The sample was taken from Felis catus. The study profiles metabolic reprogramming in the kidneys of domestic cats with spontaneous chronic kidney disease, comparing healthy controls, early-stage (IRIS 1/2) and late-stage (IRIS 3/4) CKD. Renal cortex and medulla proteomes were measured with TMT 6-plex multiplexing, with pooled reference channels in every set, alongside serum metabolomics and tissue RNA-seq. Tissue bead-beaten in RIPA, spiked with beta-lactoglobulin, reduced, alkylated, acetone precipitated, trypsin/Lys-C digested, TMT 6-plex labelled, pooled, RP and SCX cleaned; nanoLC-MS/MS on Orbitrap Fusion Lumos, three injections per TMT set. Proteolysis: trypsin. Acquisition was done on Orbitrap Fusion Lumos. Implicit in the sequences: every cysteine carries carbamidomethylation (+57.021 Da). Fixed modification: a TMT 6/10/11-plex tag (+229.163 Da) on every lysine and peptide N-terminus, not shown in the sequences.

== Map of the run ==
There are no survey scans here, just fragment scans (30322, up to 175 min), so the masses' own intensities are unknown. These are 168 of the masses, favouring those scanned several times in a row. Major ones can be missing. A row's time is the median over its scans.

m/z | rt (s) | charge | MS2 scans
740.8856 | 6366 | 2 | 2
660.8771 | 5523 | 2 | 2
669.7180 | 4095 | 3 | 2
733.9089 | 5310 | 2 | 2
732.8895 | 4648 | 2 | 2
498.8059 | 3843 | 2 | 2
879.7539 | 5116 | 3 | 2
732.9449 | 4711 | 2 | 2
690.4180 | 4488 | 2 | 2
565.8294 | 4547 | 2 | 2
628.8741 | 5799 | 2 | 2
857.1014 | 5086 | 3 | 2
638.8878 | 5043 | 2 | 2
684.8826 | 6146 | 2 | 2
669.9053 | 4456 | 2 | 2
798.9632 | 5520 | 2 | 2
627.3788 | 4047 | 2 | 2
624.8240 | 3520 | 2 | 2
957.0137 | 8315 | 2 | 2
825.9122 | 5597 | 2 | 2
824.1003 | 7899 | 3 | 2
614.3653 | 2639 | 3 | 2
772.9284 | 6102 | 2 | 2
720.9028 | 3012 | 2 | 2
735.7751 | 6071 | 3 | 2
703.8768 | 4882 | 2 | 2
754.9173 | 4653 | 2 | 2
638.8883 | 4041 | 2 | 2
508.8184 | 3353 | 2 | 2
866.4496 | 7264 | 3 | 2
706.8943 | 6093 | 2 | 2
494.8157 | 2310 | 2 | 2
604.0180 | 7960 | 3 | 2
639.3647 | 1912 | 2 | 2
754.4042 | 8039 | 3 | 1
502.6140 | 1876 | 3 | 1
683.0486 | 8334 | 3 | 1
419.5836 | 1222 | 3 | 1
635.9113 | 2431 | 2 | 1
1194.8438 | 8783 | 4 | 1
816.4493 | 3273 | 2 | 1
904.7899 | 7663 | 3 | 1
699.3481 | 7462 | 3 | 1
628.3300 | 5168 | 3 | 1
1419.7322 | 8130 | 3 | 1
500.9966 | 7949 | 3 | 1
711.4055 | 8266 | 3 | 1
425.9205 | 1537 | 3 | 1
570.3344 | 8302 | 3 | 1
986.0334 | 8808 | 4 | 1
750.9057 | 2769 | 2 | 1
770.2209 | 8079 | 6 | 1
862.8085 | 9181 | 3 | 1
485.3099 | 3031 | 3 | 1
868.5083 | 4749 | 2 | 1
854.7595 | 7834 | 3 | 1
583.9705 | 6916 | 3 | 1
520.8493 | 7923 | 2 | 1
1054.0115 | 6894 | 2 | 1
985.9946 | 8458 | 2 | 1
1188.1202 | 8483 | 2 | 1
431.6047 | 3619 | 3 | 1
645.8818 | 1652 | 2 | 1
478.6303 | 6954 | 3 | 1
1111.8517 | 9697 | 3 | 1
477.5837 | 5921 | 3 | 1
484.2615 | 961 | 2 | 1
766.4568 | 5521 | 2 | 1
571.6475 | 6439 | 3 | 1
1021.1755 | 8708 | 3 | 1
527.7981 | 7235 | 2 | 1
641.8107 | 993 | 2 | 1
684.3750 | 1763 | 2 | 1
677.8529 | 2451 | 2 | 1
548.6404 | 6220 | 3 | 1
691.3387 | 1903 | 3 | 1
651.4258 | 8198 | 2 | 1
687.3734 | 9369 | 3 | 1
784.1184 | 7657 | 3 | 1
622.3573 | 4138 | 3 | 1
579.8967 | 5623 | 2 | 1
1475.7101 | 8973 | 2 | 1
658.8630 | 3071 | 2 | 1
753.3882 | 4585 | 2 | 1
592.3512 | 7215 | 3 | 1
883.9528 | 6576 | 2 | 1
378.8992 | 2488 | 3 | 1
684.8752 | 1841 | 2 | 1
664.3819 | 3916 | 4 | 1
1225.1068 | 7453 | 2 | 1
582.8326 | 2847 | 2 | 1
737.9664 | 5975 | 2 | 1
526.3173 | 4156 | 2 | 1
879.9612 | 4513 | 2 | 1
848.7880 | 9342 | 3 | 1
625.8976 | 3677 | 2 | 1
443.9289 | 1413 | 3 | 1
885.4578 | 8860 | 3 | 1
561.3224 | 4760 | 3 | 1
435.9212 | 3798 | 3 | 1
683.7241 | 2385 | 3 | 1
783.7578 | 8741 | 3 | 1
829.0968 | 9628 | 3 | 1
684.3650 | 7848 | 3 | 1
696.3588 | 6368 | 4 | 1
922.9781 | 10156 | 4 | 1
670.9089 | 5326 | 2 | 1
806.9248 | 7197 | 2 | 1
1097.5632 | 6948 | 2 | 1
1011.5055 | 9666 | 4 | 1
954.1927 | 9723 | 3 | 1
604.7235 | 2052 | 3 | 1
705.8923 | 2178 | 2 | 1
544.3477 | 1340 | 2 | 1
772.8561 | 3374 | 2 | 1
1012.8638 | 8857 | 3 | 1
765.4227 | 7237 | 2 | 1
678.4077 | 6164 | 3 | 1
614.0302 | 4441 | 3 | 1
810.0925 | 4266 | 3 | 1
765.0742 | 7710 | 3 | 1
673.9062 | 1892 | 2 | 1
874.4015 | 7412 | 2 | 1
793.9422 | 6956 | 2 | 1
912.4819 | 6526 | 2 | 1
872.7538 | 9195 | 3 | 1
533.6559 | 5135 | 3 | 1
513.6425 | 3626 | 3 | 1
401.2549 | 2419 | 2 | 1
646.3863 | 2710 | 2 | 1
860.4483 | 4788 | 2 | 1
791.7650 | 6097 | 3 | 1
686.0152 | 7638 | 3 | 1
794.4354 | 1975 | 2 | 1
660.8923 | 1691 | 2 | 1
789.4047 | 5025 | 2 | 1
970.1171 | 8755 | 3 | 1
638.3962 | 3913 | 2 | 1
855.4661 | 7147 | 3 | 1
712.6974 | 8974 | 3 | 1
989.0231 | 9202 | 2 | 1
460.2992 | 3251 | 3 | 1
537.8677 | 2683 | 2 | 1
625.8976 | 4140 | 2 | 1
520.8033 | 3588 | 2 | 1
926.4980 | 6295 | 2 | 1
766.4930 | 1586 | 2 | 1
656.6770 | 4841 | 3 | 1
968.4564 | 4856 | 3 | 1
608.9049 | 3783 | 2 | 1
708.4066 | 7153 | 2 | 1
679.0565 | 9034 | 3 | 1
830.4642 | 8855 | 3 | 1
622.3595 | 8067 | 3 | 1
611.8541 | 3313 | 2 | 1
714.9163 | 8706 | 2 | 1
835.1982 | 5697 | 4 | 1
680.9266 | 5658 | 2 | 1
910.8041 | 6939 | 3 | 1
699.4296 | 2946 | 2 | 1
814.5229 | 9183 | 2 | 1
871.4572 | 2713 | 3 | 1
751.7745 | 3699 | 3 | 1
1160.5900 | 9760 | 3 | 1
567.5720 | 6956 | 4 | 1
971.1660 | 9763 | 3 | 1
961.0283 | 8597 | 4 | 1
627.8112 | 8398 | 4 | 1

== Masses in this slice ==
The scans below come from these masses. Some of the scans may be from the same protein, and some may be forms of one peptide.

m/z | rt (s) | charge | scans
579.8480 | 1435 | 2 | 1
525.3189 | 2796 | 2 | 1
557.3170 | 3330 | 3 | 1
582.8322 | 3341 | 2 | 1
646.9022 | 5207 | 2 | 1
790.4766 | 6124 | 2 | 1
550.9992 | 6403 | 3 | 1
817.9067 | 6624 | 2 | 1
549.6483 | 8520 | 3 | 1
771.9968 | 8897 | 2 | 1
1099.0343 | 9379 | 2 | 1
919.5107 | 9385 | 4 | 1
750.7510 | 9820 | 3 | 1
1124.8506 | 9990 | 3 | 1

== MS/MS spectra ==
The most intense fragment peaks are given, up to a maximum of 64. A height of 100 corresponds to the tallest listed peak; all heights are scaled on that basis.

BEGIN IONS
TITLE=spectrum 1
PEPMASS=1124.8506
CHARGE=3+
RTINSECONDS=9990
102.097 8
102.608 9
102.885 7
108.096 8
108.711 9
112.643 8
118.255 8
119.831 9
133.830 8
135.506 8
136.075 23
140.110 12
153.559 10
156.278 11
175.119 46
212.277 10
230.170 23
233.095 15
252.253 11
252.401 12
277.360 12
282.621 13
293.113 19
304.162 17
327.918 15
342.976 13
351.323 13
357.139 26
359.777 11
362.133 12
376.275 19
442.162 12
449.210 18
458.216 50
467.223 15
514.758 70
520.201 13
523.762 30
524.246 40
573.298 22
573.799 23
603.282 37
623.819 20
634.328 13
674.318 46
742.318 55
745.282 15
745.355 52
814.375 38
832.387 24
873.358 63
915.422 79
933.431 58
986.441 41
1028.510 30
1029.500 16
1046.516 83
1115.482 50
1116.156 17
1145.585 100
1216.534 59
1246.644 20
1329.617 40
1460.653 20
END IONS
First choice: EEDAASTLVTGSEYETMLTEIMSMGYER
Conf.: 0.99
Source protein: UV excision repair protein RAD23 (RAD23A, A0ABI8ARV7)
Assigned peaks:
imm. Y 136.075
y1 175.119
tag ion 230.170
TM internal 233.095
EY internal 293.113
y2 304.162
ETM internal 362.133
y3-H2O 449.210
y3 467.223
y4 524.246
b3 603.282
b4 674.318
y6 742.318
b5 745.355
b6-H2O 814.375
b6 832.387
y7 873.358
b7-H2O 915.422
b7 933.431
y8 986.441
b8-H2O 1028.510
b8-H2O iso1 1029.500
b8 1046.516
y9 1115.482
b9 1145.585
y10 1216.534
b10 1246.644
y11 1329.617
y12 1460.653

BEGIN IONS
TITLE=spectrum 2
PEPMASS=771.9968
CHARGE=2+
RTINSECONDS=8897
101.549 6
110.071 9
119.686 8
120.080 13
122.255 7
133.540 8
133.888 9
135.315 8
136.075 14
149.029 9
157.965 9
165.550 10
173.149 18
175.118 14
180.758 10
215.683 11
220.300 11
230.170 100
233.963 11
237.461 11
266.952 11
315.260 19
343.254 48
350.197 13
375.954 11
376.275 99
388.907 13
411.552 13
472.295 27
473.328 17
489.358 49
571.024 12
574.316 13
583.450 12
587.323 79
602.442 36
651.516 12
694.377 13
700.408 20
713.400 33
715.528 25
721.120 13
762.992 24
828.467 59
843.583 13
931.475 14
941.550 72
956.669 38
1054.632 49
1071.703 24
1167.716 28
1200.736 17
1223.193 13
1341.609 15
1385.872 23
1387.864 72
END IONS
First choice: LEDLQILIK
Conf.: 0.99
Source protein: Aconitate hydratase, mitochondrial (ACO2, A0ABI8ADN6)
Assigned peaks:
tag ion 230.170
a1 315.260
b1 343.254
y1 376.275
b2 472.295
y2 489.358
b3 587.323
y3 602.442
b4 700.408
y4 715.528
parent-H2O++ 762.992
b5 828.467
y5 843.583
b6 941.550
y6 956.669
b7 1054.632
y7 1071.703
b8 1167.716
y8 1200.736

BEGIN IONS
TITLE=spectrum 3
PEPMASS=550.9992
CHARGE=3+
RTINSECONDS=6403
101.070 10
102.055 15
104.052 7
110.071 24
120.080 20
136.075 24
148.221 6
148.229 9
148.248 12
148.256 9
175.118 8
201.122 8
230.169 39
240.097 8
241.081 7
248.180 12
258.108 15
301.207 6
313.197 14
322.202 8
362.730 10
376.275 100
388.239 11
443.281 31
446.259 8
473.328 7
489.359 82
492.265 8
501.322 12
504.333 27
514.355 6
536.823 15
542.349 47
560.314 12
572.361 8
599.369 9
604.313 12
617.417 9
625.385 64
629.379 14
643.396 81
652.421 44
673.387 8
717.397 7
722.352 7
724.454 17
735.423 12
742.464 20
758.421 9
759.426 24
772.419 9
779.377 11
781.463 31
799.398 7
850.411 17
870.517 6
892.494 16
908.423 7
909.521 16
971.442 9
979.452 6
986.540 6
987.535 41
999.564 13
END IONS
First choice: AAAVTVQEYLK
Conf.: 0.99
Source protein: Villin-1 (VIL1, A0ABI7YPH3)
Assigned peaks:
imm. Q 101.070
imm. E 102.055
imm. Y 136.075
VT internal 201.122
tag ion 230.169
QE-H2O internal 240.097
QE internal 258.108
b1 301.207
y1 376.275
b3 443.281
y5-H2O++ 446.259
y2 489.359
a4 514.355
b4 542.349
b5-H2O 625.385
b5 643.396
y3 652.421
b6-H2O 724.454
b6 742.464
y4 781.463
b7 870.517
y5-NH3 892.494
y5 909.521
b8 999.564

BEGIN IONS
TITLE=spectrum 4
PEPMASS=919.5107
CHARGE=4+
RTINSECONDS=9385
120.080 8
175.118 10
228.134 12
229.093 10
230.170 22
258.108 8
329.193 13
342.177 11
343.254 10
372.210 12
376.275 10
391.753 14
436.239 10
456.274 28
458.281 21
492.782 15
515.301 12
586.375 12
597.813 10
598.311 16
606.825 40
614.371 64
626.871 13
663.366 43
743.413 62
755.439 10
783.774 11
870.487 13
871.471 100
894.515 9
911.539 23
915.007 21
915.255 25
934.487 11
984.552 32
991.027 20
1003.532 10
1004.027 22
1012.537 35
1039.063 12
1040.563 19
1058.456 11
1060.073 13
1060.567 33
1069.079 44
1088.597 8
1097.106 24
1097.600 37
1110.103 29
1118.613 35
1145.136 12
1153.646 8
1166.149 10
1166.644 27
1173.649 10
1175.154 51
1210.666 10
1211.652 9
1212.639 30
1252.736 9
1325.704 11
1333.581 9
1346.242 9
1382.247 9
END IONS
First choice: IDGVEQLNNILVIGMTNRPDLIDEALLRPGR at M+1
Conf.: 0.90
Source protein: Vesicle-fusing ATPase (NSF, A0ABI7Y1H0)
Assigned peaks:
y1 175.118
LN internal 228.134
NN internal 229.093
tag ion 230.170
EQ internal 258.108
y3 329.193
LNN internal 342.177
b1 343.254
y7++ 391.753
y8++ 456.274
b2 458.281
b3 515.301
a4 586.375
b4 614.371
y11++ 626.871
b5 743.413
y21+++ 783.774
b6 871.471
y8-NH3 894.515
y8 911.539
parent-NH3++++ 915.007
parent-NH3++++ iso1 915.255
b7 984.552
y18-H2O++ 1003.532
y18-NH3++ 1004.027
y18++ 1012.537
y19-H2O++ 1060.073
y19-NH3++ 1060.567
y19++ 1069.079
b18-NH3++ 1097.106
b18-NH3++ iso1 1097.600
y20-NH3++ 1110.103
y20++ 1118.613
b19-H2O++ 1145.136
y21-H2O++ 1166.149
y21-NH3++ 1166.644
y21++ 1175.154
b20++ 1211.652
b9 1212.639
y11 1252.736
b23++ 1382.247

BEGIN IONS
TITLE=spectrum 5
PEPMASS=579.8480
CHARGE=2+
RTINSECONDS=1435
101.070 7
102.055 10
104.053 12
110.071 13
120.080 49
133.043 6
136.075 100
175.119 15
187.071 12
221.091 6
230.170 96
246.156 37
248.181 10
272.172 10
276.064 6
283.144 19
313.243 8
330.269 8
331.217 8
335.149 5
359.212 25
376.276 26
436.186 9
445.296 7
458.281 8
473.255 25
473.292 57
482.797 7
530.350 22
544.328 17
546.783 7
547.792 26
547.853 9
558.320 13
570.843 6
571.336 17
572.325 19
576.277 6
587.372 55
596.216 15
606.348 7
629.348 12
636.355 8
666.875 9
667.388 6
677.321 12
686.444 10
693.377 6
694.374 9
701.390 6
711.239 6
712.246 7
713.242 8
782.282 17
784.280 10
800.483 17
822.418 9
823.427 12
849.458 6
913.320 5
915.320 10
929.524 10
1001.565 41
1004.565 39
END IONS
First choice: ENVGPGK
Conf.: 0.99
Source protein: Aldo-keto reductase family 1 member A1 (AKR1A1, A0ABI8A0B5)
Assigned peaks:
imm. E 102.055
tag ion 230.170
a1 331.217
b1 359.212
y1 376.276
b2 473.255
y3 530.350
a3 544.328
parent-H2O++ 570.843
parent-NH3++ 571.336
b3 572.325
y4 587.372
b4 629.348
y5 686.444
y6 800.483

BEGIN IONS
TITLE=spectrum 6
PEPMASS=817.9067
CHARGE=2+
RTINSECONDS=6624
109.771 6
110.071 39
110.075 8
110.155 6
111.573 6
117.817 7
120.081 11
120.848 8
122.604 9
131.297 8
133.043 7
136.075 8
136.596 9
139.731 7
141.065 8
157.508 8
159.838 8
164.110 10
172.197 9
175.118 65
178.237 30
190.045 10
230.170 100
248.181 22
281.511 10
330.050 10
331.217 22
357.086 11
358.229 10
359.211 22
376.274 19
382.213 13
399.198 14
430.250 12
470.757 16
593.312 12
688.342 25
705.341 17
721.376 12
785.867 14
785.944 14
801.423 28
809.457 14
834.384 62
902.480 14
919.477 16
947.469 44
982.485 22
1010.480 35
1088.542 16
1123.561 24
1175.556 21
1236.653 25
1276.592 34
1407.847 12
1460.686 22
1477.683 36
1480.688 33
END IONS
First choice: EGMGTELPMIGDR
Conf.: 0.99
Source protein: peptidylprolyl isomerase (FKBP4, A0ABI7Z705)
Assigned peaks:
y1 175.118
tag ion 230.170
a1 331.217
b1 359.211
PMIG internal 399.198
y6 688.342
b5 705.341
y7 801.423
b6 834.384
a7 919.477
b7 947.469
y10 1088.542
b9 1175.556
y12 1276.592
b12 1460.686

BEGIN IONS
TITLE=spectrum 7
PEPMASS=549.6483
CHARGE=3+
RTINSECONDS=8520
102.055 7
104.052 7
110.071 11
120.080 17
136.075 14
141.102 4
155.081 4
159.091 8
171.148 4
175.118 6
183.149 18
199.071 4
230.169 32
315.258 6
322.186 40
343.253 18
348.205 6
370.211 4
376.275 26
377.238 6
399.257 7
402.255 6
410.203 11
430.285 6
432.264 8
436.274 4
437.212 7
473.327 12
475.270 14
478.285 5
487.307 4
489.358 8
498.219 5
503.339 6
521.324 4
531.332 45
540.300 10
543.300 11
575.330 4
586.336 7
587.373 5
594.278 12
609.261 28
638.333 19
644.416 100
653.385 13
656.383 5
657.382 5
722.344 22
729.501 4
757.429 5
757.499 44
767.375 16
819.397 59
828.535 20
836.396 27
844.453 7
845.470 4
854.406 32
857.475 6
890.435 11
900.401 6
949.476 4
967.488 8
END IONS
First choice: TTVLLAPLGDDFR
Conf.: 0.99
Source protein: Alpha-mannosidase (MAN2A1, A0ABI7Y408)
Assigned peaks:
imm. F 120.080
y1 175.118
tag ion 230.169
y2 322.186
y7++ 410.203
b2 432.264
y3 437.212
PLGDD internal 498.219
a3 503.339
b3 531.332
y5 609.261
b4 644.416
y6 722.344
a5 729.501
b5 757.499
y7 819.397
b6 828.535
y8 890.435

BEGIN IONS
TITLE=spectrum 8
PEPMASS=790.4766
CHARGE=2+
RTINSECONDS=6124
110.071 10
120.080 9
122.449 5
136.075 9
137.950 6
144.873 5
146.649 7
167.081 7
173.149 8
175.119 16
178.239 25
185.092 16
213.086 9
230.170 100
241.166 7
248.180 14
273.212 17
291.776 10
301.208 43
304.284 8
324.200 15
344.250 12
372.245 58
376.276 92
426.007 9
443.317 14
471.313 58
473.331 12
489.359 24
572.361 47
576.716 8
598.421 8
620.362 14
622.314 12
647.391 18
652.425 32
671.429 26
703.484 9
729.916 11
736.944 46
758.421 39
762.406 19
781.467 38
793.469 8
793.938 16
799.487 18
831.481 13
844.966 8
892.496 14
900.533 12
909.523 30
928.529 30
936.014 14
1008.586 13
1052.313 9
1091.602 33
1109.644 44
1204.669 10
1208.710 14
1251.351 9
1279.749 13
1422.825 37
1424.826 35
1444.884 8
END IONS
Against scan 3, this peptide measures about 71.04 Da lighter. The peaks in common include scan 3's b1, y1, y2, y3, y4 and y5. Shifted by that mass: that scan's b3 to 372.245 (b2 here), b4 to 471.313 (b3 here), b5 to 572.361 (b4 here), b6 to 671.429 (b5 here), b7 to 799.487 (b6 here).
First choice: AAVTVQEYLK
Conf.: 0.99
Source protein: Villin-1 (VIL1, A0ABI7YPH3)
Assigned peaks:
imm. Y 136.075
tag ion 230.170
a1 273.212
b1 301.208
a2 344.250
b2 372.245
y1 376.276
a3 443.317
b3 471.313
y2 489.359
b4 572.361
y3 652.425
b5 671.429
y4 781.467
b6 799.487
y5-NH3 892.496
a7 900.533
y5 909.523
b7 928.529
y6 1008.586
b8 1091.602
y7 1109.644
b9 1204.669
y8 1208.710
y9 1279.749

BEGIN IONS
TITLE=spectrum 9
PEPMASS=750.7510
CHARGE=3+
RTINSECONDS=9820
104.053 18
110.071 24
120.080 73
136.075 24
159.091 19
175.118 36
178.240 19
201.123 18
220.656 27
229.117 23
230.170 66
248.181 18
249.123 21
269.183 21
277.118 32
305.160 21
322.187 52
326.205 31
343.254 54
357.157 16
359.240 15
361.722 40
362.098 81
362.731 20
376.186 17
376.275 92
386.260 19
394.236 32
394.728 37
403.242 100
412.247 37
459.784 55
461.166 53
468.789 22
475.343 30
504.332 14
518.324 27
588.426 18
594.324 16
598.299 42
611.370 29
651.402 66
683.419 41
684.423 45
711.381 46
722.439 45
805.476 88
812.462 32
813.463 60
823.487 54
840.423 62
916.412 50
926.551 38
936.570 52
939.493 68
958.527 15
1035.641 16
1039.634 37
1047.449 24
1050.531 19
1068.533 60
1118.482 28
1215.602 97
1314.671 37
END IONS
First choice: IPPNATLVFEVELFEFR
Conf.: 0.99
Source protein: peptidylprolyl isomerase (FKBP4, A0ABI7Z705)
Assigned peaks:
imm. F 120.080
y1 175.118
tag ion 230.170
y2-NH3 305.160
y2 322.187
b1 343.254
VFE internal 376.186
PPNATL internal 594.324
y4 598.299
b4 651.402
y5 711.381
b5 722.439
b6-H2O 805.476
b6 823.487
y6 840.423
b7 936.570
y7 939.493
b8 1035.641
y8-H2O 1050.531
y8 1068.533
y9 1215.602
y10 1314.671

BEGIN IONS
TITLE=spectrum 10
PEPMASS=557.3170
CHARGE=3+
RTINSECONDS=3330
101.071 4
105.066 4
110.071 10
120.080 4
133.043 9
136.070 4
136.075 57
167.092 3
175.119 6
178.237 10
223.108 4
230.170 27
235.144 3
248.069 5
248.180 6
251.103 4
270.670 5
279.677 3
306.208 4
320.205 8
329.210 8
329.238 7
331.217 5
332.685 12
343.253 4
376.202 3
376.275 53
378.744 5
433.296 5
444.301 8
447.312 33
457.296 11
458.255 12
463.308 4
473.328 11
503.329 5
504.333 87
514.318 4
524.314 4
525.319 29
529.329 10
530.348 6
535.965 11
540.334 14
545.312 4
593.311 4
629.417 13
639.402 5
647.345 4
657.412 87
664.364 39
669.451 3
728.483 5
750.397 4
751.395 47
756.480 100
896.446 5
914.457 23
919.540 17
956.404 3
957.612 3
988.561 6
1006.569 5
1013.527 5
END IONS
First choice: VQTVVYSCGAK
Conf.: 0.99
Source protein: Long-chain-fatty-acid--CoA ligase (ACSL5, A0ABI7W132)
Assigned peaks:
imm. Q 101.071
imm. C(cam) 133.043
imm. Y 136.075
YS-CO internal 223.108
tag ion 230.170
SC internal 248.069
YS internal 251.103
b1 329.238
y4++ 332.685
y5++ 376.202
y1 376.275
y2 447.312
b2 457.296
y3 504.333
a3 530.348
b3-H2O 540.334
a4 629.417
b4-H2O 639.402
b4 657.412
y4 664.364
a5 728.483
y5 751.395
b5 756.480
y6-H2O 896.446
y6 914.457
b6 919.540
b7-H2O 988.561
b7 1006.569
y7 1013.527

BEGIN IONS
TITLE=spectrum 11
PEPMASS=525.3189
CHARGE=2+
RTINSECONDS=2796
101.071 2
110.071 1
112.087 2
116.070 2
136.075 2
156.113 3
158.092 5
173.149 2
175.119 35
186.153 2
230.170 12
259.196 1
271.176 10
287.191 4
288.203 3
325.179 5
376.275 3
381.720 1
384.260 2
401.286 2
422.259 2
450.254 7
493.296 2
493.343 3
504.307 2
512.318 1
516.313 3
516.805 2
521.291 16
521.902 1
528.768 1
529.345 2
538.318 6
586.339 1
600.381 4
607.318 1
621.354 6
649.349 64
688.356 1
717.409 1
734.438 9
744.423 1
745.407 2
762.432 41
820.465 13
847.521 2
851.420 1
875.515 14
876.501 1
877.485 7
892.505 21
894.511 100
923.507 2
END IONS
First choice: GYAQILR
Conf.: 0.99
Source protein: Aconitate hydratase, mitochondrial (ACO2, A0ABI8ADN6)
Assigned peaks:
imm. Q 101.071
imm. R-NH3 112.087
imm. Y 136.075
y1-NH3 158.092
y1 175.119
tag ion 230.170
a1 259.196
y2-NH3 271.176
b1 287.191
y2 288.203
y3-NH3 384.260
y3 401.286
a2 422.259
b2 450.254
a3 493.296
y4-NH3 512.318
parent-H2O++ 516.313
parent-NH3++ 516.805
b3 521.291
y4 529.345
y5 600.381
a4 621.354
b4 649.349
a5 734.438
b5-H2O 744.423
b5-NH3 745.407
b5 762.432
a6 847.521
b6 875.515

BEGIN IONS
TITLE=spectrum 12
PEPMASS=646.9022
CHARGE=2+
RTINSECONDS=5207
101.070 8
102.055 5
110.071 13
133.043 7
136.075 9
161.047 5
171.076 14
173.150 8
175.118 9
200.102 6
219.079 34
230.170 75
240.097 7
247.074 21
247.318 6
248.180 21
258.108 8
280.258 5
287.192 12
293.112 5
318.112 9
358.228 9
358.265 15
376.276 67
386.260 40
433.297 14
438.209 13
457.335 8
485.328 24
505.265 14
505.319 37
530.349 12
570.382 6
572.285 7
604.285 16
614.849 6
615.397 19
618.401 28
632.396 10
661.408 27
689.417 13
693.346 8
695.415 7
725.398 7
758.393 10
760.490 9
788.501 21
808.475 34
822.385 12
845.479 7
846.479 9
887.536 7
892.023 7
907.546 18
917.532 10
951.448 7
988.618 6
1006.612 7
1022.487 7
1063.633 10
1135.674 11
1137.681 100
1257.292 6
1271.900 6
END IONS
First choice: GVVFGVEK
Conf.: 0.99
Source protein: Proteasome subunit alpha type (PSMA3, A0A337SD26)
Assigned peaks:
imm. E 102.055
tag ion 230.170
b1 287.192
a2 358.265
y1 376.276
b2 386.260
a3 457.335
b3 485.328
y2 505.319
b4 632.396
y4 661.408
b5 689.417
y5 808.475
y6 907.546
b7 917.532
y7 1006.612

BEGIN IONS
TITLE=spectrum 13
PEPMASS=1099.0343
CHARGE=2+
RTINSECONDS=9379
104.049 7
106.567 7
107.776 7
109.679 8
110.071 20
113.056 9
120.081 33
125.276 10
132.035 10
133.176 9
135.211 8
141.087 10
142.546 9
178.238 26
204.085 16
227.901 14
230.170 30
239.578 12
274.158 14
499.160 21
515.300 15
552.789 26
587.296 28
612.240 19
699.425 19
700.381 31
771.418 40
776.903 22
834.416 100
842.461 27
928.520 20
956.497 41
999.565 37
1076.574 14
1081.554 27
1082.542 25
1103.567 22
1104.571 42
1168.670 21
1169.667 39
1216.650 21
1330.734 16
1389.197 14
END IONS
First choice: NENLAANFLLSQNFEDE
Conf.: 0.90
Source protein: UV excision repair protein RAD23 (RAD23A, A0ABI8ARV7)
Assigned peaks:
imm. F 120.081
tag ion 230.170
b3 587.296
b4 700.381
b5 771.418
b6 842.461
b7 956.497
b8 1103.567
b9 1216.650

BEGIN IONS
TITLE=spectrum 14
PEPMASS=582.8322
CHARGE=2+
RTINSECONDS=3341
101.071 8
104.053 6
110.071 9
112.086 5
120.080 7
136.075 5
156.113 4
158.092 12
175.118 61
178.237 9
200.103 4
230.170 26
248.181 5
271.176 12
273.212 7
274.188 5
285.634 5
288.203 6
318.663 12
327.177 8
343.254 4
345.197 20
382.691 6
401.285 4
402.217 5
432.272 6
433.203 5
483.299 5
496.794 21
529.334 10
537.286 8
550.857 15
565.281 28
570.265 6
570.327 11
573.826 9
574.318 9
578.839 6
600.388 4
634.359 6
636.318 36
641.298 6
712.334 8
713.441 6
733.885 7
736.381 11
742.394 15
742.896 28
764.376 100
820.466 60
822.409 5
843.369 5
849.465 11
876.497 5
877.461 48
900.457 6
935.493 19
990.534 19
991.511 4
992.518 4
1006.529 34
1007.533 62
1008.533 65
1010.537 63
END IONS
Against scan 11, this peptide measures about 115.03 Da heavier. Recurring here: that scan's y1, y2 and y3. Shifted by that mass: that scan's b1 to 402.217 (b2 here), b2 to 565.281 (b3 here), b3 to 636.318 (b4 here), b4 to 764.376 (b5 here), b5 to 877.461 (b6 here).
First choice: DGYAQILR
Conf.: 0.99
Source protein: Aconitate hydratase, mitochondrial (ACO2, A0ABI8ADN6)
Assigned peaks:
imm. Q 101.071
imm. R-NH3 112.086
imm. Y 136.075
y1-NH3 158.092
y1 175.118
AQ internal 200.103
tag ion 230.170
y2-NH3 271.176
y2 288.203
b1 345.197
y3 401.285
b2 402.217
a3 537.286
b3 565.281
parent-H2O++ 573.826
parent-NH3++ 574.318
b4 636.318
a5 736.381
b5 764.376
y7 820.466
a6 849.465
b6 877.461

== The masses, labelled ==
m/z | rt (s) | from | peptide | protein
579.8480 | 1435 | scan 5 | ENVGPGK | AKR1A1
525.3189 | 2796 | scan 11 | GYAQILR | ACO2
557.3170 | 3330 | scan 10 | VQTVVYSCGAK | ACSL5
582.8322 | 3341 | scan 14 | DGYAQILR | ACO2
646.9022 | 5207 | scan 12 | GVVFGVEK | PSMA3
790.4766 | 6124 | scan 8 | AAVTVQEYLK | VIL1
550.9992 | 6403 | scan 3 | AAAVTVQEYLK | VIL1
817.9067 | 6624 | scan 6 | EGMGTELPMIGDR | FKBP4
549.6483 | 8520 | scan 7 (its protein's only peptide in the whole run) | TTVLLAPLGDDFR | MAN2A1 (rests on one peptide)
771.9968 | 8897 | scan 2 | LEDLQILIK | ACO2
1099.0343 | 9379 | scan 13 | NENLAANFLLSQNFEDE | RAD23A
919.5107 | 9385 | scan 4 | IDGVEQLNNILVIGMTNRPDLIDEALLRPGR at M+1 | NSF
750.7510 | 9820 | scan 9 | IPPNATLVFEVELFEFR | FKBP4
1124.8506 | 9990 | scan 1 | EEDAASTLVTGSEYETMLTEIMSMGYER | RAD23A

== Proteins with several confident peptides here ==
- Scans 1 and 13: 2 peptides of UV excision repair protein RAD23 (RAD23A, A0ABI8ARV7). These scans cover residues 141-168 and 337-353 of its 353 residues.
- Scans 2, 11 and 14: 3 peptides of Aconitate hydratase, mitochondrial (ACO2, A0ABI8ADN6). These scans cover residues 437-444 and 586-594 of its 788 residues.
- Scans 3 and 8: 2 peptides of Villin-1 (VIL1, A0ABI7YPH3). These scans cover residues 673-683 of its 827 residues.
- Scans 6 and 9: 2 peptides of peptidylprolyl isomerase (FKBP4, A0ABI7Z705). These scans cover residues 40-52 and 122-138 of its 464 residues.